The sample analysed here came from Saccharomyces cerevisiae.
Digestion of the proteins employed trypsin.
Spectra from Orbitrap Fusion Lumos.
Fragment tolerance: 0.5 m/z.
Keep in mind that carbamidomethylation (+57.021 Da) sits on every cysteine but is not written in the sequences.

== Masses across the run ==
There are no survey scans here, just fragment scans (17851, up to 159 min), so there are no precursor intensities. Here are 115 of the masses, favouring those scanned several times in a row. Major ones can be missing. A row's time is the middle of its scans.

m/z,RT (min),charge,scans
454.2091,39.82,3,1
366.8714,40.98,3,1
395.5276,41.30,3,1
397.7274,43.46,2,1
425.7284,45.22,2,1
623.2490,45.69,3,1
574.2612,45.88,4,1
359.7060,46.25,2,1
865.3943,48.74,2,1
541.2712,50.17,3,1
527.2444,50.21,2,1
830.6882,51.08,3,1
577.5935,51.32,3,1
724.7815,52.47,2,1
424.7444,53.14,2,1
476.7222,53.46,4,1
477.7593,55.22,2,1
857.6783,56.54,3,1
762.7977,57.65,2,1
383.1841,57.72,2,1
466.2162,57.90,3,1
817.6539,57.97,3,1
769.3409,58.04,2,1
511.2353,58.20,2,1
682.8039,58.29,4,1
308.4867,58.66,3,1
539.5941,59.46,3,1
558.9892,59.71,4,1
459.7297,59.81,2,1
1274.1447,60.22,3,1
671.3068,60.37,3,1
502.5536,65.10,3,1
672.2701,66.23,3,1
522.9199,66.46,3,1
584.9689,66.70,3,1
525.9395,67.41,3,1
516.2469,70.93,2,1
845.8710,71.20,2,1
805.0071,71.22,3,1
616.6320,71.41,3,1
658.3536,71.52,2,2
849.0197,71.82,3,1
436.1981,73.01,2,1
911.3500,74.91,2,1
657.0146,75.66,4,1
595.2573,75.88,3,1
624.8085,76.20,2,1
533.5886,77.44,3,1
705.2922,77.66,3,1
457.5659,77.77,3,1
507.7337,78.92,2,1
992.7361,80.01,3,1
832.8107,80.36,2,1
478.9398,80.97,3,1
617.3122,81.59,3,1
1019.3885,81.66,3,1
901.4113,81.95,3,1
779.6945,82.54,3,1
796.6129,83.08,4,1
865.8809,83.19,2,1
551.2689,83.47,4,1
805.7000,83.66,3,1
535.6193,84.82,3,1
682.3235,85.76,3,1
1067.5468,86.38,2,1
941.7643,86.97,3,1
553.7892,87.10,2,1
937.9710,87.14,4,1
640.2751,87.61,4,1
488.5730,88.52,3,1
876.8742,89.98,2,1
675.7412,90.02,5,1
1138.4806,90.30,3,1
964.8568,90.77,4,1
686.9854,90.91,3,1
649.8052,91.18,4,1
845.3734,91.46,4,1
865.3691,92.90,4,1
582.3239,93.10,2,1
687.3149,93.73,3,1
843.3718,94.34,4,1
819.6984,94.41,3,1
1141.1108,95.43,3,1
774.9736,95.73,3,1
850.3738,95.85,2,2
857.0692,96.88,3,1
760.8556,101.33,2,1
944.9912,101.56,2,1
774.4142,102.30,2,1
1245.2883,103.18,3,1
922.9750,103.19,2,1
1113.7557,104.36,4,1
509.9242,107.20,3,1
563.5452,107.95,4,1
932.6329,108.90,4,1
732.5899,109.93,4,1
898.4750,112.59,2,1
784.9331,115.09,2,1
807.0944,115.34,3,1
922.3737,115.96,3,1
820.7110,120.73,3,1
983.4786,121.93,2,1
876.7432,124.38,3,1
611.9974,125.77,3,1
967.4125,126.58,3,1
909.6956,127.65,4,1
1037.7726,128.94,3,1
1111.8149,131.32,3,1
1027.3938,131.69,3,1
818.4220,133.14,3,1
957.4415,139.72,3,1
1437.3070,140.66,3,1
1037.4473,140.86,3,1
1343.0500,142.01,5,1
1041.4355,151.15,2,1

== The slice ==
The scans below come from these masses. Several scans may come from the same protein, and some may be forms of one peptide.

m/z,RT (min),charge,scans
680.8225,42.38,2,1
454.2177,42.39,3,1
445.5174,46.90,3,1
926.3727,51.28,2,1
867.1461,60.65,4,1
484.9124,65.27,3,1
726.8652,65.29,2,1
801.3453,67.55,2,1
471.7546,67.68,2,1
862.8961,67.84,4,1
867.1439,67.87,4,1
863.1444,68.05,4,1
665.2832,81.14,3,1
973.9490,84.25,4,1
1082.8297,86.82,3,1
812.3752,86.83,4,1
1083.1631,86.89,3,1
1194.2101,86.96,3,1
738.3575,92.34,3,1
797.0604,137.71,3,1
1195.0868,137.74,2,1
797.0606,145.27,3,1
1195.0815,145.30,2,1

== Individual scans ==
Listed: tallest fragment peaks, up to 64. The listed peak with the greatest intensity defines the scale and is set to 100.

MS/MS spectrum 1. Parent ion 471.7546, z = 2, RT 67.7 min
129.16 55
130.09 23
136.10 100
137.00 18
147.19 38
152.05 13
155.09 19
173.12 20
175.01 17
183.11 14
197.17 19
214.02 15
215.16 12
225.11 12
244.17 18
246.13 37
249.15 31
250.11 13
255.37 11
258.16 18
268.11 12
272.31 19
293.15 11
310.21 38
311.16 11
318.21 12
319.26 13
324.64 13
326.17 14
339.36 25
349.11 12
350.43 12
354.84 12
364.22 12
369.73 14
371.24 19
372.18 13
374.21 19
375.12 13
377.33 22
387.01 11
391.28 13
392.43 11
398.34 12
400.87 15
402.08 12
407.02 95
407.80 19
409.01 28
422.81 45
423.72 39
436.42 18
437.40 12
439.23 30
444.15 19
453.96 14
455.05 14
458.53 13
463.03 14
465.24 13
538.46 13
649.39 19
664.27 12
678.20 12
Proposed peptide: YLQEVYK
Confidence: tentative
Protein: Uncharacterized isomerase YHI9 (YHI9, P38765), if the peptide is right
Fragment ions:
129.16 55 y1-18
130.09 23 none
136.10 100 none
137.00 18 none
147.19 38 y1
152.05 13 none
155.09 19 none
173.12 20 none
175.01 17 none
183.11 14 none
197.17 19 none
214.02 15 none
215.16 12 none
225.11 12 none
244.17 18 none
246.13 37 none
249.15 31 a2
250.11 13 none
255.37 11 none
258.16 18 none
268.11 12 none
272.31 19 none
293.15 11 none
310.21 38 y2
311.16 11 none
318.21 12 none
319.26 13 none
324.64 13 none
326.17 14 none
339.36 25 none
349.11 12 none
350.43 12 none
354.84 12 none
364.22 12 none
369.73 14 none
371.24 19 none
372.18 13 none
374.21 19 none
375.12 13 none
377.33 22 a3
387.01 11 none
391.28 13 y3-18
392.43 11 none
398.34 12 none
400.87 15 none
402.08 12 none
407.02 95 none
407.80 19 none
409.01 28 none
422.81 45 none
423.72 39 none
436.42 18 none
437.40 12 none
439.23 30 none
444.15 19 none
453.96 14 none
455.05 14 none
458.53 13 none
463.03 14 precursor-18^2+
465.24 13 none
538.46 13 y4
649.39 19 none
664.27 12 none
678.20 12 none

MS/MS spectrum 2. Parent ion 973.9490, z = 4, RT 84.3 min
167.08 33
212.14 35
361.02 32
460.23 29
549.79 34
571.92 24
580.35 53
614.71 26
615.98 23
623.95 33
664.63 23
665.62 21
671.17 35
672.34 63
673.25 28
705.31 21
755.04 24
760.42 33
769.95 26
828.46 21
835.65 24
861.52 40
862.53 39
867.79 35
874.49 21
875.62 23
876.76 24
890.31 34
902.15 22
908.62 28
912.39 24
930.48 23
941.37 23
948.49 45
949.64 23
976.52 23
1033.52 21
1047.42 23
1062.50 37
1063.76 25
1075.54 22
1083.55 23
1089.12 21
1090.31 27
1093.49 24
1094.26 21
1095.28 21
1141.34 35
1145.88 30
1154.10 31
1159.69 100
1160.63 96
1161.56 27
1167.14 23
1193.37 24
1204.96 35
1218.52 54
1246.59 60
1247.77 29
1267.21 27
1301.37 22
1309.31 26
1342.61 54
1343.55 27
Proposed peptide: ESLCREDAHEDPVS(ph)PKAGSEEEISPNSTSNVVVSR with an M+1 precursor
Confidence: good
Alternatives: ESLCREDAHEDPVSPKAGS(ph)EEEISPNSTSNVVVSR with an M+1 precursor, speculative; ESLCREDAHEDPVSPKAGSEEEIS(ph)PNSTSNVVVSR with an M+1 precursor, speculative
The peaks do not settle the modification site.
Protein: Autophagy-related protein 19 (ATG19, P35193)
Fragment ions, taking the likeliest candidate:
167.08 33 none
212.14 35 none
361.02 32 y3
460.23 29 y4
549.79 34 b9^2+
571.92 24 none
580.35 53 y11^2+
614.71 26 none
615.98 23 none
623.95 33 y12^2+
664.63 23 none
665.62 21 none
671.17 35 none
672.34 63 none
673.25 28 none
705.31 21 none
755.04 24 none
760.42 33 y7
769.95 26 b13^2+
828.46 21 none
835.65 24 none
861.52 40 y8
862.53 39 none
867.79 35 none
874.49 21 none
875.62 23 none
876.76 24 none
890.31 34 b7
902.15 22 b15^2+
908.62 28 y17-18^2+
912.39 24 none
930.48 23 y9-18
941.37 23 none
948.49 45 y9
949.64 23 y9 iso1
976.52 23 none
1033.52 21 none
1047.42 23 none
1062.50 37 y10
1063.76 25 none
1075.54 22 none
1083.55 23 none
1089.12 21 b20-98^2+
1090.31 27 none
1093.49 24 none
1094.26 21 none
1095.28 21 none
1141.34 35 none
1145.88 30 none
1154.10 31 none
1159.69 100 y11
1160.63 96 none
1161.56 27 none
1167.14 23 none
1193.37 24 none
1204.96 35 none
1218.52 54 none
1246.59 60 y12
1247.77 29 y12 iso1
1267.21 27 none
1301.37 22 none
1309.31 26 none
1342.61 54 b11
1343.55 27 b11 iso1

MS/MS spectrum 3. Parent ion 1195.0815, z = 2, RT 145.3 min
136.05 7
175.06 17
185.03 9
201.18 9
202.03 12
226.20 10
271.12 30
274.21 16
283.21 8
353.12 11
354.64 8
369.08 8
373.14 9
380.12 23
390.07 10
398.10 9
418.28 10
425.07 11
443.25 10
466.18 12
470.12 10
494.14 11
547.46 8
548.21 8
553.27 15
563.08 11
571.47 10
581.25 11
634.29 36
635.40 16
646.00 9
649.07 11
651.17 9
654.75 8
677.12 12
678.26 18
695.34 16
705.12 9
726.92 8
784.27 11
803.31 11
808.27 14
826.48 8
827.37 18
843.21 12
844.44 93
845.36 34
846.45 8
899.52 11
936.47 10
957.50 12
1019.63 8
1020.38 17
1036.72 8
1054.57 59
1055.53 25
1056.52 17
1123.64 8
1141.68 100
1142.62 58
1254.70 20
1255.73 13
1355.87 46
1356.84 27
Proposed peptide: SNS(ph)FYNLQTISPIPISGSEVR
Confidence: good
Alternatives: S(ph)NSFYNLQTISPIPISGSEVR, speculative
The peaks do not settle the modification site.
Protein: Protein MLF3 (MLF3, P32047)
Fragment ions, taking the likeliest candidate:
136.05 7 immonium Y
175.06 17 y1
185.03 9 b2-17
201.18 9 none
202.03 12 b2
226.20 10 none
271.12 30 b3-98
274.21 16 y2
283.21 8 none
353.12 11 none
354.64 8 none
369.08 8 b3
373.14 9 none
380.12 23 none
390.07 10 none
398.10 9 none
418.28 10 b4-98
425.07 11 none
443.25 10 none
466.18 12 none
470.12 10 none
494.14 11 none
547.46 8 y5
548.21 8 none
553.27 15 none
563.08 11 none
571.47 10 y11^2+
581.25 11 b5-98
634.29 36 y6
635.40 16 y6 iso1
646.00 9 none
649.07 11 none
651.17 9 a5
654.75 8 none
677.12 12 none
678.26 18 none
695.34 16 b6-98
705.12 9 none
726.92 8 none
784.27 11 none
803.31 11 none
808.27 14 b7-98
826.48 8 y8-18
827.37 18 none
843.21 12 none
844.44 93 y8
845.36 34 y8 iso1
846.45 8 none
899.52 11 none
936.47 10 b8-98
957.50 12 y9
1019.63 8 none
1020.38 17 none
1036.72 8 y10-18
1054.57 59 y10
1055.53 25 y10 iso1
1056.52 17 none
1123.64 8 y11-18
1141.68 100 y11
1142.62 58 y11 iso1
1254.70 20 y12
1255.73 13 y12 iso1
1355.87 46 y13
1356.84 27 y13 iso1

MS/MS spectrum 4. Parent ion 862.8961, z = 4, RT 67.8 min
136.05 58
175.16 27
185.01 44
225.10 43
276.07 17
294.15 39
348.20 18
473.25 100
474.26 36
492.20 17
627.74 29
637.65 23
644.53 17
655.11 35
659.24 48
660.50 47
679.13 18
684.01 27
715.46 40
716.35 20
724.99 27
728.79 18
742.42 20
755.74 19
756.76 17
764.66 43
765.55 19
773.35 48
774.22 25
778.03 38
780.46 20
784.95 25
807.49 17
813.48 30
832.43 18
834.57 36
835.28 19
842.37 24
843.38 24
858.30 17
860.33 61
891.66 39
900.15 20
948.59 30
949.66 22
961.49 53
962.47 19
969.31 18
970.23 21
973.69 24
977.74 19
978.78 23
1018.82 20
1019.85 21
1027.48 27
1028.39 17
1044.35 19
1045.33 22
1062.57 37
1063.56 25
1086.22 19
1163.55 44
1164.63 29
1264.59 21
Proposed peptide: SHS(ph)HSAATRPTLNNINNTGMTTTTSNGEPNSR
Confidence: fair
Alternatives: SHSHS(ph)AATRPTLNNINNTGMTTTTSNGEPNSR, speculative; S(ph)HSHSAATRPTLNNINNTGMTTTTSNGEPNSR, speculative; SHSHSAAT(ph)RPTLNNINNTGMTTTTSNGEPNSR, speculative
The peaks do not settle the modification site.
Protein: Protein MLF3 (MLF3, P32047)
Fragment ions, taking the likeliest candidate:
136.05 58 none
175.16 27 y1
185.01 44 none
225.10 43 b2
276.07 17 none
294.15 39 b3-98
348.20 18 none
473.25 100 y4
474.26 36 y4 iso1
492.20 17 none
627.74 29 none
637.65 23 none
644.53 17 none
655.11 35 none
659.24 48 y6
660.50 47 none
679.13 18 none
684.01 27 none
715.46 40 none
716.35 20 none
724.99 27 none
728.79 18 b14-98^2+
742.42 20 none
755.74 19 none
756.76 17 none
764.66 43 none
765.55 19 none
773.35 48 y7
774.22 25 y7 iso1
778.03 38 b14^2+
780.46 20 none
784.95 25 none
807.49 17 none
813.48 30 none
832.43 18 none
834.57 36 y16^2+ or b15^2+
835.28 19 none
842.37 24 y8-18 or b16-98^2+
843.38 24 none
858.30 17 none
860.33 61 y8
891.66 39 b16^2+ or y17^2+
900.15 20 none
948.59 30 b17^2+
949.66 22 none
961.49 53 y9
962.47 19 y9 iso1
969.31 18 none
970.23 21 none
973.69 24 none
977.74 19 none
978.78 23 b19-98^2+
1018.82 20 none
1019.85 21 none
1027.48 27 b19^2+
1028.39 17 none
1044.35 19 none
1045.33 22 none
1062.57 37 y10
1063.56 25 y10 iso1
1086.22 19 none
1163.55 44 y11
1164.63 29 y11 iso1
1264.59 21 y12

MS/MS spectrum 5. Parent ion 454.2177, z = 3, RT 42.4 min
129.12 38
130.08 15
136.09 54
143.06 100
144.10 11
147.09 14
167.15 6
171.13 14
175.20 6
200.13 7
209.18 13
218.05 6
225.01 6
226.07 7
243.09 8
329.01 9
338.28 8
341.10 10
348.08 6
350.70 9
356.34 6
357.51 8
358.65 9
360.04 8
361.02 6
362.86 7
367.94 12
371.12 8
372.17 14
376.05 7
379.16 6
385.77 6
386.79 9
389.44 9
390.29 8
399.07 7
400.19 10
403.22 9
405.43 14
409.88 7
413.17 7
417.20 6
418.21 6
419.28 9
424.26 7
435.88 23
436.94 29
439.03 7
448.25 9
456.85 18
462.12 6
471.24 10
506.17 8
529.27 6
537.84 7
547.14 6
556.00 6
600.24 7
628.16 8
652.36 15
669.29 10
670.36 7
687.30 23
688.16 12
Proposed peptide: GLYNKSS(ph)QGQAK
Confidence: tentative
Alternatives: GLYNKS(ph)SQGQAK, speculative; GLY(ph)NKSSQGQAK, speculative
The peaks do not settle the modification site.
Protein: Ras-related protein RSR1 (RSR1, P13856)
Fragment ions, taking the likeliest candidate:
129.12 38 y1-18
130.08 15 none
136.09 54 immonium Y
143.06 100 a2
144.10 11 none
147.09 14 y1
167.15 6 none
171.13 14 b2
175.20 6 none
200.13 7 y2-18
209.18 13 none
218.05 6 y2
225.01 6 none
226.07 7 none
243.09 8 none
329.01 9 none
338.28 8 none
341.10 10 none
348.08 6 none
350.70 9 none
356.34 6 none
357.51 8 none
358.65 9 none
360.04 8 none
361.02 6 none
362.86 7 none
367.94 12 none
371.12 8 none
372.17 14 none
376.05 7 none
379.16 6 none
385.77 6 none
386.79 9 none
389.44 9 none
390.29 8 none
399.07 7 none
400.19 10 none
403.22 9 y4
405.43 14 none
409.88 7 none
413.17 7 none
417.20 6 none
418.21 6 none
419.28 9 none
424.26 7 none
435.88 23 none
436.94 29 none
439.03 7 none
448.25 9 none
456.85 18 none
462.12 6 none
471.24 10 none
506.17 8 none
529.27 6 none
537.84 7 none
547.14 6 none
556.00 6 none
600.24 7 y6-98
628.16 8 none
652.36 15 y11^2+
669.29 10 none
670.36 7 none
687.30 23 y7-98
688.16 12 y7-98 iso1

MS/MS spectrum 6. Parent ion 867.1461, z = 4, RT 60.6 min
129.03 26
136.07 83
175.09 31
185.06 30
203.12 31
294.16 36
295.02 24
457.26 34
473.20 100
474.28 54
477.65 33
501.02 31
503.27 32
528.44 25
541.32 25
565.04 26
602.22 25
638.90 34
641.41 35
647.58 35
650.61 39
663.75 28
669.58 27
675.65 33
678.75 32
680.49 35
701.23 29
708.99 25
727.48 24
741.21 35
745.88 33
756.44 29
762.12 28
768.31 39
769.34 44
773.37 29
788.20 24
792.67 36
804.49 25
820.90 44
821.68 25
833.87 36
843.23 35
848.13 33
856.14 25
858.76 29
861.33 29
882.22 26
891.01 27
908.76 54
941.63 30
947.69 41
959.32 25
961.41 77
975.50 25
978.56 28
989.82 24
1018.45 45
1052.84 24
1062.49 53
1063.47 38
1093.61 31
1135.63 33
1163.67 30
Proposed peptide: S(ph)HSHSAATRPTLNNINNTGM(ox)TTTTSNGEPNSR with an M+1 precursor
Confidence: fair
Alternatives: SHS(ph)HSAATRPTLNNINNTGM(ox)TTTTSNGEPNSR with an M+1 precursor, speculative
The peaks do not settle the modification site.
Protein: Protein MLF3 (MLF3, P32047)
Fragment ions, taking the likeliest candidate:
129.03 26 none
136.07 83 none
175.09 31 y1
185.06 30 none
203.12 31 none
294.16 36 b3-98
295.02 24 none
457.26 34 none
473.20 100 y4
474.28 54 none
477.65 33 none
501.02 31 none
503.27 32 none
528.44 25 none
541.32 25 none
565.04 26 none
602.22 25 y5
638.90 34 none
641.41 35 none
647.58 35 none
650.61 39 none
663.75 28 b12^2+
669.58 27 none
675.65 33 none
678.75 32 none
680.49 35 none
701.23 29 none
708.99 25 none
727.48 24 none
741.21 35 none
745.88 33 none
756.44 29 y7-17
762.12 28 none
768.31 39 b21^3+
769.34 44 none
773.37 29 y7
788.20 24 none
792.67 36 none
804.49 25 none
820.90 44 none
821.68 25 none
833.87 36 none
843.23 35 none
848.13 33 none
856.14 25 none
858.76 29 none
861.33 29 none
882.22 26 none
891.01 27 none
908.76 54 none
941.63 30 none
947.69 41 none
959.32 25 none
961.41 77 y9
975.50 25 none
978.56 28 b19-98^2+
989.82 24 none
1018.45 45 none
1052.84 24 none
1062.49 53 y10
1063.47 38 y10 iso1
1093.61 31 none
1135.63 33 none
1163.67 30 y11

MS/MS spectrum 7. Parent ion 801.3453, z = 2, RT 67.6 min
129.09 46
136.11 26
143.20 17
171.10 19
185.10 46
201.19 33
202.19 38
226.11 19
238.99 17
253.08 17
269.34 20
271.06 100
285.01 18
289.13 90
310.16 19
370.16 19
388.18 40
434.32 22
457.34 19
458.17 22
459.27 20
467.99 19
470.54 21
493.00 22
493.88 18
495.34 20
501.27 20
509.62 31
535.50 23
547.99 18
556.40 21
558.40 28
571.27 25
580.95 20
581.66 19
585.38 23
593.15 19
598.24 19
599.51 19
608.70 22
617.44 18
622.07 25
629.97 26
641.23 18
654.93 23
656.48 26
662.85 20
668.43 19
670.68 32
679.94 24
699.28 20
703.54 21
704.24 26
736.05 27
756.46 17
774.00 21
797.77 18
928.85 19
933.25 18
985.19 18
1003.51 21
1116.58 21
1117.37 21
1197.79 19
Proposed peptide: VADSKGGEDGSLVSS(ph)N
Confidence: fair
Alternatives: VADSKGGEDGSLVS(ph)SN, speculative
The peaks do not settle the modification site.
Protein: Non-histone protein 10 (NHP10, Q03435)
Fragment ions, taking the likeliest candidate:
129.09 46 none
136.11 26 none
143.20 17 a2
171.10 19 b2
185.10 46 none
201.19 33 none
202.19 38 y2-98
226.11 19 none
238.99 17 none
253.08 17 none
269.34 20 none
271.06 100 none
285.01 18 none
289.13 90 y3-98
310.16 19 none
370.16 19 y3-17
388.18 40 y4-98
434.32 22 none
457.34 19 none
458.17 22 none
459.27 20 none
467.99 19 none
470.54 21 none
493.00 22 none
493.88 18 none
495.34 20 none
501.27 20 b5 or y5-98
509.62 31 none
535.50 23 none
547.99 18 none
556.40 21 none
558.40 28 b6
571.27 25 none
580.95 20 none
581.66 19 none
585.38 23 none
593.15 19 none
598.24 19 b7-17
599.51 19 none
608.70 22 none
617.44 18 none
622.07 25 none
629.97 26 none
641.23 18 none
654.93 23 none
656.48 26 none
662.85 20 none
668.43 19 none
670.68 32 none
679.94 24 none
699.28 20 none
703.54 21 none
704.24 26 none
736.05 27 none
756.46 17 none
774.00 21 none
797.77 18 none
928.85 19 none
933.25 18 none
985.19 18 none
1003.51 21 b11 or y11-98
1116.58 21 b12
1117.37 21 none
1197.79 19 none

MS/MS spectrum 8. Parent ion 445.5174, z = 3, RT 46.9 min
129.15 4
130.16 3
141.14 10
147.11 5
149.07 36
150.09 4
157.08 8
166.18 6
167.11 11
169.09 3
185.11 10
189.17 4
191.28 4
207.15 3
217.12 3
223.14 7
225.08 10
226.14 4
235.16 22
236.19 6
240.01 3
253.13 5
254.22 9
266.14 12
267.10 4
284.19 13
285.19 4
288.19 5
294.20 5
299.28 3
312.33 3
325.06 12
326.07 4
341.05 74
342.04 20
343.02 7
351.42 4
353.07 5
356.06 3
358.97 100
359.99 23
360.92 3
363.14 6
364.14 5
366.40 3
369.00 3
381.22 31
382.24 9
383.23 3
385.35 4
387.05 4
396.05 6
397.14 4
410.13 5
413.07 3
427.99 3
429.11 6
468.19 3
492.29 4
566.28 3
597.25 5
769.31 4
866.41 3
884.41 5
Proposed peptide: S(ph)PSVDGDSEPHK
Confidence: fair
Alternatives: SPS(ph)VDGDSEPHK, speculative
The peaks do not settle the modification site.
Protein: Proline-specific permease (PUT4, P15380)
Fragment ions, taking the likeliest candidate:
129.15 4 none
130.16 3 none
141.14 10 none
147.11 5 y1
149.07 36 none
150.09 4 none
157.08 8 none
166.18 6 none
167.11 11 b2-98
169.09 3 none
185.11 10 none
189.17 4 none
191.28 4 none
207.15 3 none
217.12 3 none
223.14 7 none
225.08 10 none
226.14 4 none
235.16 22 none
236.19 6 none
240.01 3 none
253.13 5 none
254.22 9 b3-98
266.14 12 y2-18
267.10 4 none
284.19 13 y2
285.19 4 none
288.19 5 none
294.20 5 none
299.28 3 none
312.33 3 none
325.06 12 none
326.07 4 none
341.05 74 none
342.04 20 none
343.02 7 none
351.42 4 none
353.07 5 none
356.06 3 none
358.97 100 none
359.99 23 none
360.92 3 none
363.14 6 none
364.14 5 none
366.40 3 none
369.00 3 none
381.22 31 y3
382.24 9 y3 iso1
383.23 3 none
385.35 4 y7^2+
387.05 4 none
396.05 6 none
397.14 4 none
410.13 5 none
413.07 3 none
427.99 3 none
429.11 6 none
468.19 3 b5-98
492.29 4 none
566.28 3 b5
597.25 5 y5
769.31 4 y7
866.41 3 none
884.41 5 y8

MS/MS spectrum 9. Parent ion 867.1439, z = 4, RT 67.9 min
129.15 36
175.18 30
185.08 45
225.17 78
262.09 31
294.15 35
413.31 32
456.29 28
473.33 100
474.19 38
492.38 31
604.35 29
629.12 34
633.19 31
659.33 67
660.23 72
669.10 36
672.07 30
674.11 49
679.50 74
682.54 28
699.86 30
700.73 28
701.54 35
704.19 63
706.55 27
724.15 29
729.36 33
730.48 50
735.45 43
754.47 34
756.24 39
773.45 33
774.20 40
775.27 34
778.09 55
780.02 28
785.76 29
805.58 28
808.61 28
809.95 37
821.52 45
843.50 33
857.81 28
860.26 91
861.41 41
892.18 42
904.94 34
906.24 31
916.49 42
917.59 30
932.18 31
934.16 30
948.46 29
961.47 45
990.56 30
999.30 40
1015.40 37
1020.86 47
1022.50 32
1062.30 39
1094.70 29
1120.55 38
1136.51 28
Proposed peptide: SHS(ph)HSAATRPTLNNINNTGM(ox)TTTTSNGEPNSR with an M+1 precursor
Confidence: fair
Alternatives: S(ph)HSHSAATRPTLNNINNTGM(ox)TTTTSNGEPNSR with an M+1 precursor, speculative; SHSHS(ph)AATRPTLNNINNTGM(ox)TTTTSNGEPNSR with an M+1 precursor, speculative; SHSHSAAT(ph)RPTLNNINNTGM(ox)TTTTSNGEPNSR with an M+1 precursor, speculative
The peaks do not settle the modification site.
Protein: Protein MLF3 (MLF3, P32047)
Fragment ions, taking the likeliest candidate:
129.15 36 none
175.18 30 y1
185.08 45 none
225.17 78 b2
262.09 31 y2
294.15 35 b3-98
413.31 32 none
456.29 28 y4-17
473.33 100 y4
474.19 38 y4 iso1
492.38 31 none
604.35 29 none
629.12 34 none
633.19 31 none
659.33 67 y6
660.23 72 b7-98
669.10 36 none
672.07 30 b13-98^2+
674.11 49 none
679.50 74 none
682.54 28 none
699.86 30 none
700.73 28 none
701.54 35 none
704.19 63 none
706.55 27 y13^2+
724.15 29 none
729.36 33 none
730.48 50 none
735.45 43 none
754.47 34 none
756.24 39 none
773.45 33 y7
774.20 40 none
775.27 34 none
778.09 55 b14^2+
780.02 28 none
785.76 29 b15-98^2+ or y15^2+
805.58 28 none
808.61 28 none
809.95 37 none
821.52 45 none
843.50 33 none
857.81 28 none
860.26 91 y8
861.41 41 y8 iso1
892.18 42 none
904.94 34 none
906.24 31 none
916.49 42 none
917.59 30 none
932.18 31 none
934.16 30 none
948.46 29 b17^2+
961.47 45 y9
990.56 30 none
999.30 40 b18^2+
1015.40 37 b9
1020.86 47 none
1022.50 32 none
1062.30 39 y10
1094.70 29 none
1120.55 38 none
1136.51 28 none

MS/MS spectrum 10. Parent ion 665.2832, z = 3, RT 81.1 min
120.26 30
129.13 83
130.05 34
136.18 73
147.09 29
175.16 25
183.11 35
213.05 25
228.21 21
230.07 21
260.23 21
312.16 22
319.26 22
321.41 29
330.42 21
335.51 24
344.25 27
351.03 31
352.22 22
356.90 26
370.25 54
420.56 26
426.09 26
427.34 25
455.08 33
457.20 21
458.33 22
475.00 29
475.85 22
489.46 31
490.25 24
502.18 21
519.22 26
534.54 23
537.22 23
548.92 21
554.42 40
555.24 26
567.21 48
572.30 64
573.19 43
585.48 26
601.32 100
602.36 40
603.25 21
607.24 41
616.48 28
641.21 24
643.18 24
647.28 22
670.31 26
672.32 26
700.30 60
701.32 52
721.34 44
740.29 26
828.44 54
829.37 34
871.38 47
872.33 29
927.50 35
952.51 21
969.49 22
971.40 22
Proposed peptide: KEEDVVQVTES(ph)PSS(ph)GSR
Confidence: tentative
Alternatives: KEEDVVQVTES(ph)PS(ph)SGSR, speculative; KEEDVVQVTES(ph)PSSGS(ph)R, speculative; KEEDVVQVT(ph)ESPSS(ph)GSR, speculative
The peaks do not settle the modification site.
Protein: Proline-specific permease (PUT4, P15380)
Fragment ions, taking the likeliest candidate:
120.26 30 none
129.13 83 none
130.05 34 none
136.18 73 none
147.09 29 none
175.16 25 y1
183.11 35 none
213.05 25 none
228.21 21 none
230.07 21 a2
260.23 21 none
312.16 22 none
319.26 22 y3
321.41 29 none
330.42 21 none
335.51 24 none
344.25 27 none
351.03 31 b6^2+
352.22 22 none
356.90 26 none
370.25 54 none
420.56 26 none
426.09 26 none
427.34 25 none
455.08 33 none
457.20 21 none
458.33 22 none
475.00 29 none
475.85 22 none
489.46 31 none
490.25 24 none
502.18 21 b4
519.22 26 none
534.54 23 none
537.22 23 none
548.92 21 none
554.42 40 none
555.24 26 none
567.21 48 none
572.30 64 y6-98
573.19 43 y5
585.48 26 none
601.32 100 b5
602.36 40 b5 iso1
603.25 21 none
607.24 41 none
616.48 28 none
641.21 24 none
643.18 24 none
647.28 22 none
670.31 26 y6
672.32 26 none
700.30 60 b6
701.32 52 none
721.34 44 none
740.29 26 none
828.44 54 b7
829.37 34 b7 iso1
871.38 47 none
872.33 29 none
927.50 35 b8
952.51 21 none
969.49 22 none
971.40 22 none

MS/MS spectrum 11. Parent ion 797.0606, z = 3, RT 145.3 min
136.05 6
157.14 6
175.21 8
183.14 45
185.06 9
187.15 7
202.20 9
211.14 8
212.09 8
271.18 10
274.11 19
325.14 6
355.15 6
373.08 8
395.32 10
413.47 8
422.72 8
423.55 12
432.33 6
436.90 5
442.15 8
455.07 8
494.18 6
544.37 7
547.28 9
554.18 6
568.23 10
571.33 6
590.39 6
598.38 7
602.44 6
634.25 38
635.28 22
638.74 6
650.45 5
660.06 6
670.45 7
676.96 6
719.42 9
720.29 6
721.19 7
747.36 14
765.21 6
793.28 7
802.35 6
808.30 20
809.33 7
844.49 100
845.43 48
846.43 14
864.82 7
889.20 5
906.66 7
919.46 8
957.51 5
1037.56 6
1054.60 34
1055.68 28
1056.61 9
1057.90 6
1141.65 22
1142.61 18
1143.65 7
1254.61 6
The same neutral mass as scan 3, in a different charge state and at about the same time. Recurring here: that scan's y5, y6, y8, y9, y10, y11, y11^2+ and y12.
Proposed peptide: SNS(ph)FYNLQTISPIPISGSEVR
Confidence: tentative
Alternatives: S(ph)NSFYNLQTISPIPISGSEVR, speculative; SNSFY(ph)NLQTISPIPISGSEVR, speculative
The peaks do not settle the modification site.
Protein: Protein MLF3 (MLF3, P32047)
Fragment ions, taking the likeliest candidate:
136.05 6 immonium Y
157.14 6 y1-18
175.21 8 y1
183.14 45 none
185.06 9 b2-17 or b3^2+
187.15 7 none
202.20 9 y3^2+ or b2
211.14 8 none
212.09 8 none
271.18 10 b3-98
274.11 19 y2
325.14 6 none
355.15 6 none
373.08 8 none
395.32 10 none
413.47 8 none
422.72 8 y8^2+
423.55 12 none
432.33 6 none
436.90 5 none
442.15 8 none
455.07 8 none
494.18 6 none
544.37 7 none
547.28 9 y5
554.18 6 none
568.23 10 b9^2+
571.33 6 y11^2+
590.39 6 none
598.38 7 none
602.44 6 none
634.25 38 y6
635.28 22 none
638.74 6 none
650.45 5 none
660.06 6 none
670.45 7 none
676.96 6 none
719.42 9 none
720.29 6 none
721.19 7 none
747.36 14 y7
765.21 6 none
793.28 7 b6
802.35 6 none
808.30 20 b7-98
809.33 7 b7-98 iso1
844.49 100 y8
845.43 48 y8 iso1
846.43 14 none
864.82 7 none
889.20 5 none
906.66 7 none
919.46 8 none
957.51 5 y9
1037.56 6 none
1054.60 34 y10
1055.68 28 y10 iso1
1056.61 9 none
1057.90 6 none
1141.65 22 y11
1142.61 18 y11 iso1
1143.65 7 none
1254.61 6 y12

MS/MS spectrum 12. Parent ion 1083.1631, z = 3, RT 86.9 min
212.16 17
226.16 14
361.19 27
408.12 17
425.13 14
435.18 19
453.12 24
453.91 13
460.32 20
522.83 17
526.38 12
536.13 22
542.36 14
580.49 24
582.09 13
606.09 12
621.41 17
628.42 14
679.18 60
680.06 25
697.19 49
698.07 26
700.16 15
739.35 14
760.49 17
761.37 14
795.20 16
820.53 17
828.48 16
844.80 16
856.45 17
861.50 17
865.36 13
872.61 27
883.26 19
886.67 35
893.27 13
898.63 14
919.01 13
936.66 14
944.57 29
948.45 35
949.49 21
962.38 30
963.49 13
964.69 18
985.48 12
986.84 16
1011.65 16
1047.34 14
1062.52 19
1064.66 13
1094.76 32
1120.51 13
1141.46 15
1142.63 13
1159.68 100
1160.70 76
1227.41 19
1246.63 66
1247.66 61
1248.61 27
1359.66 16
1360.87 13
Proposed peptide: EDAHEDPVSPKAGS(ph)EEEISPNSTSNVVVSR with an M+1 precursor
Confidence: tentative
Alternatives: EDAHEDPVS(ph)PKAGSEEEISPNSTSNVVVSR with an M+1 precursor, speculative; EDAHEDPVSPKAGSEEEIS(ph)PNSTSNVVVSR with an M+1 precursor, speculative
The peaks do not settle the modification site.
Protein: Autophagy-related protein 19 (ATG19, P35193)
Fragment ions, taking the likeliest candidate:
212.16 17 none
226.16 14 none
361.19 27 y3
408.12 17 none
425.13 14 a4
435.18 19 b4-18
453.12 24 b4
453.91 13 none
460.32 20 y4
522.83 17 none
526.38 12 none
536.13 22 none
542.36 14 none
580.49 24 y11^2+
582.09 13 b5
606.09 12 none
621.41 17 none
628.42 14 none
679.18 60 b6-18
680.06 25 b6-18 iso1
697.19 49 b6
698.07 26 b6 iso1
700.16 15 none
739.35 14 none
760.49 17 y7
761.37 14 none
795.20 16 none
820.53 17 none
828.48 16 none
844.80 16 none
856.45 17 none
861.50 17 y8
865.36 13 none
872.61 27 none
883.26 19 none
886.67 35 none
893.27 13 b8
898.63 14 none
919.01 13 none
936.66 14 none
944.57 29 b17^2+
948.45 35 y9
949.49 21 y9 iso1
962.38 30 b9-18
963.49 13 b9-18 iso1
964.69 18 none
985.48 12 none
986.84 16 none
1011.65 16 none
1047.34 14 none
1062.52 19 y10
1064.66 13 none
1094.76 32 none
1120.51 13 none
1141.46 15 none
1142.63 13 none
1159.68 100 y11
1160.70 76 y11 iso1
1227.41 19 none
1246.63 66 y12
1247.66 61 y12 iso1
1248.61 27 none
1359.66 16 y13
1360.87 13 none

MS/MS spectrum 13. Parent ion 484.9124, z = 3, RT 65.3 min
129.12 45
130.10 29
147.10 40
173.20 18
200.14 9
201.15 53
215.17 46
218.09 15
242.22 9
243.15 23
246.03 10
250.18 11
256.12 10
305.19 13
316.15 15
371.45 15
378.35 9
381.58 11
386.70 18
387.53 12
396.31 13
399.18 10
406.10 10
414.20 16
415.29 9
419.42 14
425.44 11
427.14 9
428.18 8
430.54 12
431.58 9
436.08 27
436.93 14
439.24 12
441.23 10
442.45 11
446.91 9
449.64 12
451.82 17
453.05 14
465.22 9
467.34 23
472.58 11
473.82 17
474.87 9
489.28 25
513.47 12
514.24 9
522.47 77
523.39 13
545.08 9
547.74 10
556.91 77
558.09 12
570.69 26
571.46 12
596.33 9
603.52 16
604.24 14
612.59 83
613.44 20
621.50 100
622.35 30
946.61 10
Proposed peptide: IES(ph)PSTRLPSSAK
Confidence: firm
Protein: Ras-related protein RSR1 (RSR1, P13856)
Fragment ions:
129.12 45 y1-18
130.10 29 none
147.10 40 y1
173.20 18 none
200.14 9 y2-18
201.15 53 y2-17
215.17 46 a2
218.09 15 y2
242.22 9 none
243.15 23 b2
246.03 10 none
250.18 11 none
256.12 10 none
305.19 13 y3
316.15 15 none
371.45 15 none
378.35 9 none
381.58 11 none
386.70 18 none
387.53 12 none
396.31 13 none
399.18 10 none
406.10 10 none
414.20 16 none
415.29 9 none
419.42 14 none
425.44 11 none
427.14 9 none
428.18 8 none
430.54 12 y8^2+
431.58 9 none
436.08 27 none
436.93 14 none
439.24 12 none
441.23 10 none
442.45 11 none
446.91 9 none
449.64 12 none
451.82 17 none
453.05 14 none
465.22 9 none
467.34 23 none
472.58 11 none
473.82 17 y9^2+ or b8-18^2+
474.87 9 none
489.28 25 y5
513.47 12 none
514.24 9 none
522.47 77 y10^2+
523.39 13 none
545.08 9 none
547.74 10 none
556.91 77 y11-98^2+
558.09 12 none
570.69 26 none
571.46 12 none
596.33 9 none
603.52 16 none
604.24 14 none
612.59 83 none
613.44 20 none
621.50 100 y12-98^2+
622.35 30 none
946.61 10 y9

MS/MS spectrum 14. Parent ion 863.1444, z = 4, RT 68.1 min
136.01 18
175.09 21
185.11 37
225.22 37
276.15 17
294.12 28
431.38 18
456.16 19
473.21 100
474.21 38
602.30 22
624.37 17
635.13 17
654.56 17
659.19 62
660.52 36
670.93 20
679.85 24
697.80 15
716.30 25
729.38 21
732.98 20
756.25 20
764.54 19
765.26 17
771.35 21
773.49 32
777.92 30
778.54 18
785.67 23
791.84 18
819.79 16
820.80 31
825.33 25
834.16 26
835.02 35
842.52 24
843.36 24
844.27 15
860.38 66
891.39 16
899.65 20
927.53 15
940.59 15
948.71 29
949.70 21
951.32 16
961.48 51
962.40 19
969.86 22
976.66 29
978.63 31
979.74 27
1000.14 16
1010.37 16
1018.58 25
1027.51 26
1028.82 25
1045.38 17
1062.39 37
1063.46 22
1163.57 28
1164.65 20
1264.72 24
Proposed peptide: SHS(ph)HSAATRPTLNNINNTGMTTTTSNGEPNSR with an M+1 precursor
Confidence: tentative
Alternatives: SHSHS(ph)AATRPTLNNINNTGMTTTTSNGEPNSR with an M+1 precursor, speculative; SHSHSAAT(ph)RPTLNNINNTGMTTTTSNGEPNSR with an M+1 precursor, speculative; SHSHSAATRPT(ph)LNNINNTGMTTTTSNGEPNSR with an M+1 precursor, speculative
The peaks do not settle the modification site.
Protein: Protein MLF3 (MLF3, P32047)
Fragment ions, taking the likeliest candidate:
136.01 18 none
175.09 21 y1
185.11 37 none
225.22 37 b2
276.15 17 none
294.12 28 b3-98
431.38 18 none
456.16 19 y4-17
473.21 100 y4
474.21 38 y4 iso1
602.30 22 y5
624.37 17 none
635.13 17 none
654.56 17 none
659.19 62 y6
660.52 36 none
670.93 20 none
679.85 24 none
697.80 15 none
716.30 25 none
729.38 21 none
732.98 20 none
756.25 20 y7-17
764.54 19 none
765.26 17 none
771.35 21 none
773.49 32 y7
777.92 30 none
778.54 18 none
785.67 23 b15-98^2+
791.84 18 none
819.79 16 none
820.80 31 none
825.33 25 none
834.16 26 none
835.02 35 none
842.52 24 b16-98^2+ or y8-18
843.36 24 none
844.27 15 none
860.38 66 y8
891.39 16 y17^2+ or b16^2+
899.65 20 b17-98^2+
927.53 15 none
940.59 15 none
948.71 29 b17^2+
949.70 21 none
951.32 16 none
961.48 51 y9
962.40 19 y9 iso1
969.86 22 none
976.66 29 none
978.63 31 b19-98^2+
979.74 27 none
1000.14 16 none
1010.37 16 none
1018.58 25 b19-18^2+
1027.51 26 b19^2+
1028.82 25 none
1045.38 17 y10-17
1062.39 37 y10 or y20^2+
1063.46 22 none
1163.57 28 y11
1164.65 20 y11 iso1
1264.72 24 y12

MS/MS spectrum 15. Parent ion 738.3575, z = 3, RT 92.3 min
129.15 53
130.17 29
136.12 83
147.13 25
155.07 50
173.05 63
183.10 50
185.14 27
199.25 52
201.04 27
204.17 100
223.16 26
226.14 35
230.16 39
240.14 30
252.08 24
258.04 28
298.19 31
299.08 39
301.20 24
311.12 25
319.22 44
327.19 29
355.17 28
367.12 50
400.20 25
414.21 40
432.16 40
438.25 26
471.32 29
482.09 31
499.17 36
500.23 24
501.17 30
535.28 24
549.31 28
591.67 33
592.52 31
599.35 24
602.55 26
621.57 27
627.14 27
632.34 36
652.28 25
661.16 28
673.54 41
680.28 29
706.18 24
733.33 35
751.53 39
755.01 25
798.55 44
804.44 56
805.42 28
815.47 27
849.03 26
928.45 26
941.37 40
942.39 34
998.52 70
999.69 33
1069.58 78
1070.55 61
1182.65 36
Proposed peptide: EADNSTSYYIAGHATTVIDGK
Confidence: firm
Protein: Uncharacterized isomerase YHI9 (YHI9, P38765)
Fragment ions:
129.15 53 y1-18
130.17 29 none
136.12 83 immonium Y
147.13 25 y1
155.07 50 none
173.05 63 a2
183.10 50 b2-18
185.14 27 none
199.25 52 none
201.04 27 b2
204.17 100 y2
223.16 26 none
226.14 35 none
230.16 39 none
240.14 30 none
252.08 24 none
258.04 28 none
298.19 31 none
299.08 39 none
301.20 24 y3-18
311.12 25 none
319.22 44 y3
327.19 29 none
355.17 28 none
367.12 50 none
400.20 25 none
414.21 40 none
432.16 40 y4
438.25 26 none
471.32 29 y9^2+
482.09 31 none
499.17 36 none
500.23 24 none
501.17 30 none
535.28 24 y11^2+
549.31 28 none
591.67 33 y12^2+
592.52 31 none
599.35 24 b11-18^2+
602.55 26 none
621.57 27 none
627.14 27 none
632.34 36 y6
652.28 25 none
661.16 28 none
673.54 41 y13^2+
680.28 29 none
706.18 24 none
733.33 35 y7
751.53 39 none
755.01 25 y14^2+
798.55 44 y15^2+
804.44 56 y8
805.42 28 y8 iso1
815.47 27 none
849.03 26 y16^2+
928.45 26 none
941.37 40 y9
942.39 34 none
998.52 70 y10
999.69 33 y10 iso1
1069.58 78 y11
1070.55 61 y11 iso1
1182.65 36 y12

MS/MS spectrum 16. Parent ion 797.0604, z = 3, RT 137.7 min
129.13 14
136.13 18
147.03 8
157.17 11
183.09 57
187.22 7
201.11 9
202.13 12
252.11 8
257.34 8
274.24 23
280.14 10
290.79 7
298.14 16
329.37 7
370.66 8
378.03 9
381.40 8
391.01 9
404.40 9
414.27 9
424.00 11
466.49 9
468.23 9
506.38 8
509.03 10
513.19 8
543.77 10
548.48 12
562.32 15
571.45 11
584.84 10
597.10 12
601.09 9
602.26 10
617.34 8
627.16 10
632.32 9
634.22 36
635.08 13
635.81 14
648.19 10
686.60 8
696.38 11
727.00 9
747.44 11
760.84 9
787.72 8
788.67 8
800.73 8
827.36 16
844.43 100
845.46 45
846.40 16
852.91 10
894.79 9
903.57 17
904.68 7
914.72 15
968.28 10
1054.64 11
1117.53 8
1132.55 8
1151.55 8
Same neutral mass as scan 3, at another charge, but 8 min earlier. A modification may sit on another residue here, which would move the fragments between the two sites. Shared peaks include that scan's b2, y2, y6, y8 and y10.
Proposed peptide: SNSFYNLQTIS(ph)PIPISGSEVR
Confidence: fair
Alternatives: SNS(ph)FYNLQTISPIPISGSEVR, speculative; S(ph)NSFYNLQTISPIPISGSEVR, speculative
The peaks do not settle the modification site.
Protein: Protein MLF3 (MLF3, P32047)
Fragment ions, taking the likeliest candidate:
129.13 14 none
136.13 18 immonium Y
147.03 8 none
157.17 11 y1-18
183.09 57 none
187.22 7 none
201.11 9 none
202.13 12 b2
252.11 8 none
257.34 8 none
274.24 23 y2
280.14 10 none
290.79 7 none
298.14 16 none
329.37 7 none
370.66 8 none
378.03 9 none
381.40 8 none
391.01 9 none
404.40 9 none
414.27 9 none
424.00 11 none
466.49 9 none
468.23 9 none
506.38 8 none
509.03 10 none
513.19 8 none
543.77 10 none
548.48 12 none
562.32 15 y11-98^2+
571.45 11 none
584.84 10 b10^2+
597.10 12 none
601.09 9 none
602.26 10 none
617.34 8 y6-17
627.16 10 none
632.32 9 none
634.22 36 y6
635.08 13 y6 iso1
635.81 14 none
648.19 10 none
686.60 8 none
696.38 11 none
727.00 9 none
747.44 11 y7
760.84 9 none
787.72 8 none
788.67 8 none
800.73 8 none
827.36 16 none
844.43 100 y8
845.46 45 y8 iso1
846.40 16 none
852.91 10 none
894.79 9 none
903.57 17 none
904.68 7 none
914.72 15 none
968.28 10 none
1054.64 11 y10
1117.53 8 none
1132.55 8 none
1151.55 8 none

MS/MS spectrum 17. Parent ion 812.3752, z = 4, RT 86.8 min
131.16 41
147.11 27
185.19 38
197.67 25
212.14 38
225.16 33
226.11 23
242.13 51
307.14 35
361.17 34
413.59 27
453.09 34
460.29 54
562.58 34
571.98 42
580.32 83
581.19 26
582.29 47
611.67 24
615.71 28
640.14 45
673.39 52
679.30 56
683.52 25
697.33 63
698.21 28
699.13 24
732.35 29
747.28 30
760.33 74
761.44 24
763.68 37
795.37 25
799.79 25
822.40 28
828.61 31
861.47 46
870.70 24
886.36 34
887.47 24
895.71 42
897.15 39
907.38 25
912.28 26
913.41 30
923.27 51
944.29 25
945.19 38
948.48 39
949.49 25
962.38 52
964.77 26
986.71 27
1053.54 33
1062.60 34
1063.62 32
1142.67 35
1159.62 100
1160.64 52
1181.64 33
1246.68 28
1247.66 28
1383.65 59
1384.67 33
Proposed peptide: EDAHEDPVS(ph)PKAGSEEEISPNSTSNVVVSR
Confidence: good
Alternatives: EDAHEDPVSPKAGS(ph)EEEISPNSTSNVVVSR, speculative
The peaks do not settle the modification site.
Protein: Autophagy-related protein 19 (ATG19, P35193)
Fragment ions, taking the likeliest candidate:
131.16 41 none
147.11 27 none
185.19 38 none
197.67 25 none
212.14 38 none
225.16 33 none
226.11 23 none
242.13 51 none
307.14 35 none
361.17 34 y3
413.59 27 none
453.09 34 b4
460.29 54 y4
562.58 34 none
571.98 42 none
580.32 83 y11^2+
581.19 26 none
582.29 47 b5
611.67 24 none
615.71 28 none
640.14 45 none
673.39 52 y6
679.30 56 none
683.52 25 none
697.33 63 b6 or y20^3+
698.21 28 none
699.13 24 none
732.35 29 none
747.28 30 none
760.33 74 y7
761.44 24 y7 iso1
763.68 37 none
795.37 25 none
799.79 25 none
822.40 28 none
828.61 31 none
861.47 46 y8
870.70 24 none
886.36 34 none
887.47 24 none
895.71 42 none
897.15 39 none
907.38 25 none
912.28 26 none
913.41 30 none
923.27 51 none
944.29 25 b17^2+
945.19 38 none
948.48 39 y9
949.49 25 y9 iso1
962.38 52 b9-98
964.77 26 none
986.71 27 none
1053.54 33 none
1062.60 34 y10
1063.62 32 none
1142.67 35 none
1159.62 100 y11
1160.64 52 y11 iso1
1181.64 33 none
1246.68 28 y12
1247.66 28 y12 iso1
1383.65 59 none
1384.67 33 none

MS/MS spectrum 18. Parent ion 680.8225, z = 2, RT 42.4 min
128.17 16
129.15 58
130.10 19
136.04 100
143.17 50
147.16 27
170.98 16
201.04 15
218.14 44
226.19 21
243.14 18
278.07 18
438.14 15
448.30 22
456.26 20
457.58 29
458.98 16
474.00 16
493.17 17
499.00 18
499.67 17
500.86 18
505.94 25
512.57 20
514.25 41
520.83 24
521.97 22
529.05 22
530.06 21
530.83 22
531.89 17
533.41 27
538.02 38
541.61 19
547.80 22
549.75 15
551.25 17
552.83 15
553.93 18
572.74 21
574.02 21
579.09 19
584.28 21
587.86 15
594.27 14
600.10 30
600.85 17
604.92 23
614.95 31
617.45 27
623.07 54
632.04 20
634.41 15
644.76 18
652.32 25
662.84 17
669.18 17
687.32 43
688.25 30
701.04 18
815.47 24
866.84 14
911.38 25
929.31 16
Proposed peptide: GLYNKSS(ph)QGQAK
Confidence: tentative
Alternatives: GLYNKS(ph)SQGQAK, tentative
The peaks do not settle the modification site.
Protein: Ras-related protein RSR1 (RSR1, P13856)
Fragment ions, taking the likeliest candidate:
128.17 16 none
129.15 58 y1-18
130.10 19 none
136.04 100 immonium Y
143.17 50 a2
147.16 27 y1
170.98 16 b2
201.04 15 none
218.14 44 y2
226.19 21 none
243.14 18 none
278.07 18 none
438.14 15 none
448.30 22 b4
456.26 20 none
457.58 29 none
458.98 16 none
474.00 16 none
493.17 17 none
499.00 18 none
499.67 17 none
500.86 18 none
505.94 25 none
512.57 20 none
514.25 41 y9^2+
520.83 24 none
521.97 22 none
529.05 22 none
530.06 21 none
530.83 22 none
531.89 17 none
533.41 27 none
538.02 38 none
541.61 19 none
547.80 22 none
549.75 15 none
551.25 17 none
552.83 15 none
553.93 18 none
572.74 21 none
574.02 21 none
579.09 19 none
584.28 21 none
587.86 15 none
594.27 14 none
600.10 30 none
600.85 17 none
604.92 23 none
614.95 31 none
617.45 27 none
623.07 54 none
632.04 20 precursor-98^2+
634.41 15 none
644.76 18 none
652.32 25 y11^2+
662.84 17 none
669.18 17 none
687.32 43 y7-98
688.25 30 none
701.04 18 none
815.47 24 y8-98
866.84 14 none
911.38 25 none
929.31 16 none

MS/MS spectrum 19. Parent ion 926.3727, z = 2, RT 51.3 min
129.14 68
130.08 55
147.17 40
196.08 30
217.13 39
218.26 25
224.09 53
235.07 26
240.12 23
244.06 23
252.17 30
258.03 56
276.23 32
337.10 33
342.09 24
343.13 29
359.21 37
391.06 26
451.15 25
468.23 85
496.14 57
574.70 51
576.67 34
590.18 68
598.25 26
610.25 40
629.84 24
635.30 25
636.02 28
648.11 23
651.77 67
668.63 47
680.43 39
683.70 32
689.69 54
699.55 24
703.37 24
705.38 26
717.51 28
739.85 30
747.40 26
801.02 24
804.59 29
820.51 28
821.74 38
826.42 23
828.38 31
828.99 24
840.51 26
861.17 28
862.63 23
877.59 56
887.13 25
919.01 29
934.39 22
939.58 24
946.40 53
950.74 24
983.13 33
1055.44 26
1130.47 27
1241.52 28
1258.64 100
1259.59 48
Proposed peptide: MLNHPSQGS(ph)DDAQDEK
Confidence: good
Alternatives: MLNHPS(ph)QGSDDAQDEK, speculative
The peaks do not settle the modification site.
Protein: Peptide transporter PTR2 (PTR2, P32901)
Fragment ions, taking the likeliest candidate:
129.14 68 y1-18
130.08 55 none
147.17 40 y1
196.08 30 none
217.13 39 a2
218.26 25 none
224.09 53 none
235.07 26 none
240.12 23 none
244.06 23 none
252.17 30 none
258.03 56 none
276.23 32 y2
337.10 33 none
342.09 24 b3-17
343.13 29 none
359.21 37 b3
391.06 26 y3
451.15 25 none
468.23 85 none
496.14 57 b4
574.70 51 none
576.67 34 none
590.18 68 y5
598.25 26 none
610.25 40 none
629.84 24 y12-98^2+
635.30 25 none
636.02 28 none
648.11 23 none
651.77 67 none
668.63 47 none
680.43 39 b6
683.70 32 none
689.69 54 none
699.55 24 none
703.37 24 none
705.38 26 y6
717.51 28 none
739.85 30 b14-98^2+
747.40 26 y13^2+
801.02 24 none
804.59 29 y14^2+ or b15-98^2+
820.51 28 y7
821.74 38 none
826.42 23 none
828.38 31 none
828.99 24 none
840.51 26 none
861.17 28 y15^2+
862.63 23 none
877.59 56 precursor-98^2+
887.13 25 none
919.01 29 none
934.39 22 b9-98
939.58 24 none
946.40 53 y9-98
950.74 24 none
983.13 33 none
1055.44 26 none
1130.47 27 b10-17
1241.52 28 y11-18
1258.64 100 y12-98
1259.59 48 none

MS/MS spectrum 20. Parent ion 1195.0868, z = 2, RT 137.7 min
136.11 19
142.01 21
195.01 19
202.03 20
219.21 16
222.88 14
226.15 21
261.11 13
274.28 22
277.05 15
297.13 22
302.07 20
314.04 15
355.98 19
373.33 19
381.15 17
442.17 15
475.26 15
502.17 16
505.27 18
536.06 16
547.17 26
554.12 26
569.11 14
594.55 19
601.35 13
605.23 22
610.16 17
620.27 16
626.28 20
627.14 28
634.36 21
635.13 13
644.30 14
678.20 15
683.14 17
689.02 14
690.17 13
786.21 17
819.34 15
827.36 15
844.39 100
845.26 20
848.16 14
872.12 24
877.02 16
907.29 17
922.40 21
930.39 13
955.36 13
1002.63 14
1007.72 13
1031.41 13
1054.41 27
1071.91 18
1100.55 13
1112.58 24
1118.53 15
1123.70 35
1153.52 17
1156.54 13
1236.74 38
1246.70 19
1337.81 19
Same precursor as scan 3, but 8 min earlier. A modification may sit on another residue here, which would move the fragments between the two sites. Recurring here: scan 3's b2, y2, y5, y6, y8 and y10.
Proposed peptide: SNSFYNLQTIS(ph)PIPISGSEVR
Confidence: good
Protein: Protein MLF3 (MLF3, P32047)
Fragment ions:
136.11 19 immonium Y
142.01 21 none
195.01 19 none
202.03 20 b2
219.21 16 none
222.88 14 none
226.15 21 none
261.11 13 a3
274.28 22 y2
277.05 15 none
297.13 22 none
302.07 20 none
314.04 15 none
355.98 19 none
373.33 19 none
381.15 17 none
442.17 15 none
475.26 15 none
502.17 16 none
505.27 18 none
536.06 16 none
547.17 26 y5
554.12 26 none
569.11 14 none
594.55 19 none
601.35 13 none
605.23 22 none
610.16 17 none
620.27 16 none
626.28 20 none
627.14 28 none
634.36 21 y6
635.13 13 none
644.30 14 none
678.20 15 none
683.14 17 none
689.02 14 none
690.17 13 none
786.21 17 none
819.34 15 none
827.36 15 y8-17
844.39 100 y8
845.26 20 y8 iso1
848.16 14 none
872.12 24 none
877.02 16 none
907.29 17 none
922.40 21 none
930.39 13 none
955.36 13 none
1002.63 14 none
1007.72 13 none
1031.41 13 none
1054.41 27 y10
1071.91 18 none
1100.55 13 none
1112.58 24 none
1118.53 15 none
1123.70 35 y11-98
1153.52 17 none
1156.54 13 none
1236.74 38 y12-98
1246.70 19 none
1337.81 19 y13-98

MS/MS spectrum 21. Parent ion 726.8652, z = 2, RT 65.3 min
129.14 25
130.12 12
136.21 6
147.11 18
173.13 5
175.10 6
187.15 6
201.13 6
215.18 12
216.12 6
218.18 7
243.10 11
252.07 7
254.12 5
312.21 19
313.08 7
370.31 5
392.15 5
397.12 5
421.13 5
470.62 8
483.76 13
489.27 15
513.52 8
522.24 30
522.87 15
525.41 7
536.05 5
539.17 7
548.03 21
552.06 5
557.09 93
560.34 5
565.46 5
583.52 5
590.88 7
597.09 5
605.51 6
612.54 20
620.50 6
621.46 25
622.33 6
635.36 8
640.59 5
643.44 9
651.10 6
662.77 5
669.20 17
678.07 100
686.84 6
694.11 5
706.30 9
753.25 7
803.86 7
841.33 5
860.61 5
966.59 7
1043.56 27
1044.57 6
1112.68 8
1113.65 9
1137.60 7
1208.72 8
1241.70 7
Same neutral mass as scan 13, in a different charge state and at about the same time. Shared peaks include scan 13's b2, y1, y2, y5 and y10^2+.
Proposed peptide: IES(ph)PSTRLPSSAK
Confidence: firm
Protein: Ras-related protein RSR1 (RSR1, P13856)
Fragment ions:
129.14 25 y1-18
130.12 12 none
136.21 6 none
147.11 18 y1
173.13 5 none
175.10 6 none
187.15 6 none
201.13 6 y2-17
215.18 12 a2
216.12 6 none
218.18 7 y2
243.10 11 b2
252.07 7 none
254.12 5 none
312.21 19 b3-98
313.08 7 none
370.31 5 none
392.15 5 none
397.12 5 none
421.13 5 none
470.62 8 none
483.76 13 none
489.27 15 y5
513.52 8 y10-18^2+
522.24 30 y10^2+
522.87 15 none
525.41 7 none
536.05 5 none
539.17 7 none
548.03 21 none
552.06 5 none
557.09 93 y11-98^2+
560.34 5 none
565.46 5 none
583.52 5 none
590.88 7 none
597.09 5 none
605.51 6 none
612.54 20 none
620.50 6 none
621.46 25 y12-98^2+
622.33 6 none
635.36 8 none
640.59 5 none
643.44 9 none
651.10 6 none
662.77 5 none
669.20 17 none
678.07 100 precursor-98^2+
686.84 6 none
694.11 5 none
706.30 9 none
753.25 7 b7-98
803.86 7 none
841.33 5 y8-18
860.61 5 none
966.59 7 none
1043.56 27 y10
1044.57 6 none
1112.68 8 y11-98
1113.65 9 none
1137.60 7 b11-98
1208.72 8 b12-98
1241.70 7 y12-98

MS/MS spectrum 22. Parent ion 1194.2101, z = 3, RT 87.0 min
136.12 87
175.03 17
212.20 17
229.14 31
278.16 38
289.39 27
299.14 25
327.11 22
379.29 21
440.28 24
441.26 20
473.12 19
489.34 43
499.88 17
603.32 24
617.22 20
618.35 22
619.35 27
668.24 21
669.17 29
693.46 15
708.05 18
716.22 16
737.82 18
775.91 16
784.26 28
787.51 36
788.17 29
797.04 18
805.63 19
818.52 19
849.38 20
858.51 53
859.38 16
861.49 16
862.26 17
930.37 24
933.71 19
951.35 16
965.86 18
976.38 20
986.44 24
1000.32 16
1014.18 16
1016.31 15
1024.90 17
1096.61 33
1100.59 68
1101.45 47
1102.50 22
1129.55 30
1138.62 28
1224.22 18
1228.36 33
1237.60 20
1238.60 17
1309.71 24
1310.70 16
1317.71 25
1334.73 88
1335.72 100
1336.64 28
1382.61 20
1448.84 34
Proposed peptide: YNNTGSYYYYNNNNNSSVNPHNQAGLQSINR
Confidence: firm
Protein: Uncharacterized protein YBL081W (YBL081W, P38180)
Fragment ions:
136.12 87 immonium Y
175.03 17 y1
212.20 17 none
229.14 31 none
278.16 38 b2
289.39 27 none
299.14 25 none
327.11 22 none
379.29 21 none
440.28 24 none
441.26 20 none
473.12 19 none
489.34 43 y4
499.88 17 none
603.32 24 none
617.22 20 none
618.35 22 none
619.35 27 y11^2+ or b6-18
668.24 21 none
669.17 29 none
693.46 15 none
708.05 18 none
716.22 16 none
737.82 18 none
775.91 16 none
784.26 28 none
787.51 36 y7
788.17 29 none
797.04 18 none
805.63 19 none
818.52 19 none
849.38 20 none
858.51 53 y8
859.38 16 y8 iso1
861.49 16 y16^2+
862.26 17 none
930.37 24 b15^2+
933.71 19 none
951.35 16 none
965.86 18 none
976.38 20 none
986.44 24 y9
1000.32 16 none
1014.18 16 none
1016.31 15 none
1024.90 17 none
1096.61 33 none
1100.59 68 y10
1101.45 47 y10 iso1
1102.50 22 none
1129.55 30 none
1138.62 28 none
1224.22 18 none
1228.36 33 y22^2+
1237.60 20 y11
1238.60 17 y11 iso1
1309.71 24 y23^2+
1310.70 16 none
1317.71 25 y12-17
1334.73 88 y12
1335.72 100 none
1336.64 28 none
1382.61 20 none
1448.84 34 y13

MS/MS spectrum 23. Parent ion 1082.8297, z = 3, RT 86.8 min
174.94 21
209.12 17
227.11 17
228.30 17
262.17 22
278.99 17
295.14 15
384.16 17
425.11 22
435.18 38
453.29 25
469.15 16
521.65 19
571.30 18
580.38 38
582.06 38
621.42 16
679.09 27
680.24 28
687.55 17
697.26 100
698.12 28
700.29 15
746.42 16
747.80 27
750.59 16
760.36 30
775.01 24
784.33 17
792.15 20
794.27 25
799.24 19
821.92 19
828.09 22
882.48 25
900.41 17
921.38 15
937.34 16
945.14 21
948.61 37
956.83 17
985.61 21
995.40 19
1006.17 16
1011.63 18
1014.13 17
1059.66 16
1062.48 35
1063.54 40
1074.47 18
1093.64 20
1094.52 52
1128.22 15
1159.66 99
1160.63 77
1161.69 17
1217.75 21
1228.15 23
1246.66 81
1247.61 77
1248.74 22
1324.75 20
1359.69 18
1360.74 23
The same neutral mass as scan 17, in a different charge state and at about the same time. Shared peaks include that scan's b4, b5, y7, y9, y10, y11, y11^2+ and y12.
Proposed peptide: EDAHEDPVS(ph)PKAGSEEEISPNSTSNVVVSR
Confidence: tentative
Alternatives: EDAHEDPVSPKAGS(ph)EEEISPNSTSNVVVSR, speculative; EDAHEDPVSPKAGSEEEIS(ph)PNSTSNVVVSR, speculative
The peaks do not settle the modification site.
Protein: Autophagy-related protein 19 (ATG19, P35193)
Fragment ions, taking the likeliest candidate:
174.94 21 y1
209.12 17 none
227.11 17 b2-18 or b4^2+
228.30 17 none
262.17 22 y2
278.99 17 none
295.14 15 none
384.16 17 none
425.11 22 none
435.18 38 b4-18
453.29 25 b4
469.15 16 none
521.65 19 none
571.30 18 none
580.38 38 y11^2+
582.06 38 b5
621.42 16 none
679.09 27 none
680.24 28 none
687.55 17 none
697.26 100 b6
698.12 28 b6 iso1
700.29 15 none
746.42 16 none
747.80 27 none
750.59 16 none
760.36 30 y7
775.01 24 none
784.33 17 none
792.15 20 none
794.27 25 b7
799.24 19 none
821.92 19 none
828.09 22 none
882.48 25 none
900.41 17 none
921.38 15 none
937.34 16 none
945.14 21 none
948.61 37 y9
956.83 17 none
985.61 21 none
995.40 19 none
1006.17 16 none
1011.63 18 none
1014.13 17 none
1059.66 16 none
1062.48 35 y10
1063.54 40 none
1074.47 18 none
1093.64 20 none
1094.52 52 y21^2+
1128.22 15 none
1159.66 99 y11
1160.63 77 y11 iso1
1161.69 17 none
1217.75 21 none
1228.15 23 none
1246.66 81 y12
1247.61 77 y12 iso1
1248.74 22 none
1324.75 20 none
1359.69 18 y13
1360.74 23 none

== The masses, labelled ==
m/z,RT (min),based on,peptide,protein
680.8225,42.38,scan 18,GLYNKSS(ph)QGQAK (site uncertain),RSR1
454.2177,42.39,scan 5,GLYNKSS(ph)QGQAK (site uncertain),RSR1
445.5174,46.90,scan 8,S(ph)PSVDGDSEPHK (site uncertain),PUT4
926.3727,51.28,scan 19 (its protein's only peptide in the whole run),MLNHPSQGS(ph)DDAQDEK (site uncertain),PTR2 (rests on one peptide)
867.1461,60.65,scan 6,S(ph)HSHSAATRPTLNNINNTGM(ox)TTTTSNGEPNSR with an M+1 precursor (site uncertain),MLF3
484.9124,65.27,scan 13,IES(ph)PSTRLPSSAK,RSR1
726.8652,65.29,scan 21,IES(ph)PSTRLPSSAK,RSR1
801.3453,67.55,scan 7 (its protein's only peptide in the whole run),VADSKGGEDGSLVSS(ph)N (site uncertain),NHP10 (rests on one peptide)
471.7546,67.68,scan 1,YLQEVYK (uncertain),"YHI9, if the peptide is right"
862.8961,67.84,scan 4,SHS(ph)HSAATRPTLNNINNTGMTTTTSNGEPNSR (site uncertain),MLF3
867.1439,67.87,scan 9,SHS(ph)HSAATRPTLNNINNTGM(ox)TTTTSNGEPNSR with an M+1 precursor (site uncertain),MLF3
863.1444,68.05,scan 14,SHS(ph)HSAATRPTLNNINNTGMTTTTSNGEPNSR with an M+1 precursor (site uncertain),MLF3
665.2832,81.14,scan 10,KEEDVVQVTES(ph)PSS(ph)GSR (site uncertain),PUT4
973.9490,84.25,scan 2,ESLCREDAHEDPVS(ph)PKAGSEEEISPNSTSNVVVSR with an M+1 precursor (site uncertain),ATG19
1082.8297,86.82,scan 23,EDAHEDPVS(ph)PKAGSEEEISPNSTSNVVVSR (site uncertain),ATG19
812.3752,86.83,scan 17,EDAHEDPVS(ph)PKAGSEEEISPNSTSNVVVSR (site uncertain),ATG19
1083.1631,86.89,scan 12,EDAHEDPVSPKAGS(ph)EEEISPNSTSNVVVSR with an M+1 precursor (site uncertain),ATG19
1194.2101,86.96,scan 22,YNNTGSYYYYNNNNNSSVNPHNQAGLQSINR,YBL081W
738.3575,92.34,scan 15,EADNSTSYYIAGHATTVIDGK,YHI9
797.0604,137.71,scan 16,SNSFYNLQTIS(ph)PIPISGSEVR (site uncertain),MLF3
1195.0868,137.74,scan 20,SNSFYNLQTIS(ph)PIPISGSEVR,MLF3
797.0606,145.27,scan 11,SNS(ph)FYNLQTISPIPISGSEVR (site uncertain),MLF3
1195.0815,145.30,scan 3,SNS(ph)FYNLQTISPIPISGSEVR (site uncertain),MLF3

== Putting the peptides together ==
- Scans 2, 12, 17 and 23: 2 peptides of Autophagy-related protein 19 (ATG19, P35193). These scans cover residues 123-157 of its 415 residues.
- Scans 3, 4, 6, 9, 11, 14, 16 and 20: 2 peptides of Protein MLF3 (MLF3, P32047). These scans cover residues 46-66 and 191-222 of its 452 residues.
- Scans 5, 13, 18 and 21: 2 peptides of Ras-related protein RSR1 (RSR1, P13856). These scans cover residues 188-200 and 214-225 of its 272 residues.
- Scans 8 and 10: 2 peptides of Proline-specific permease (PUT4, P15380). These scans cover residues 35-51 and 94-105 of its 627 residues.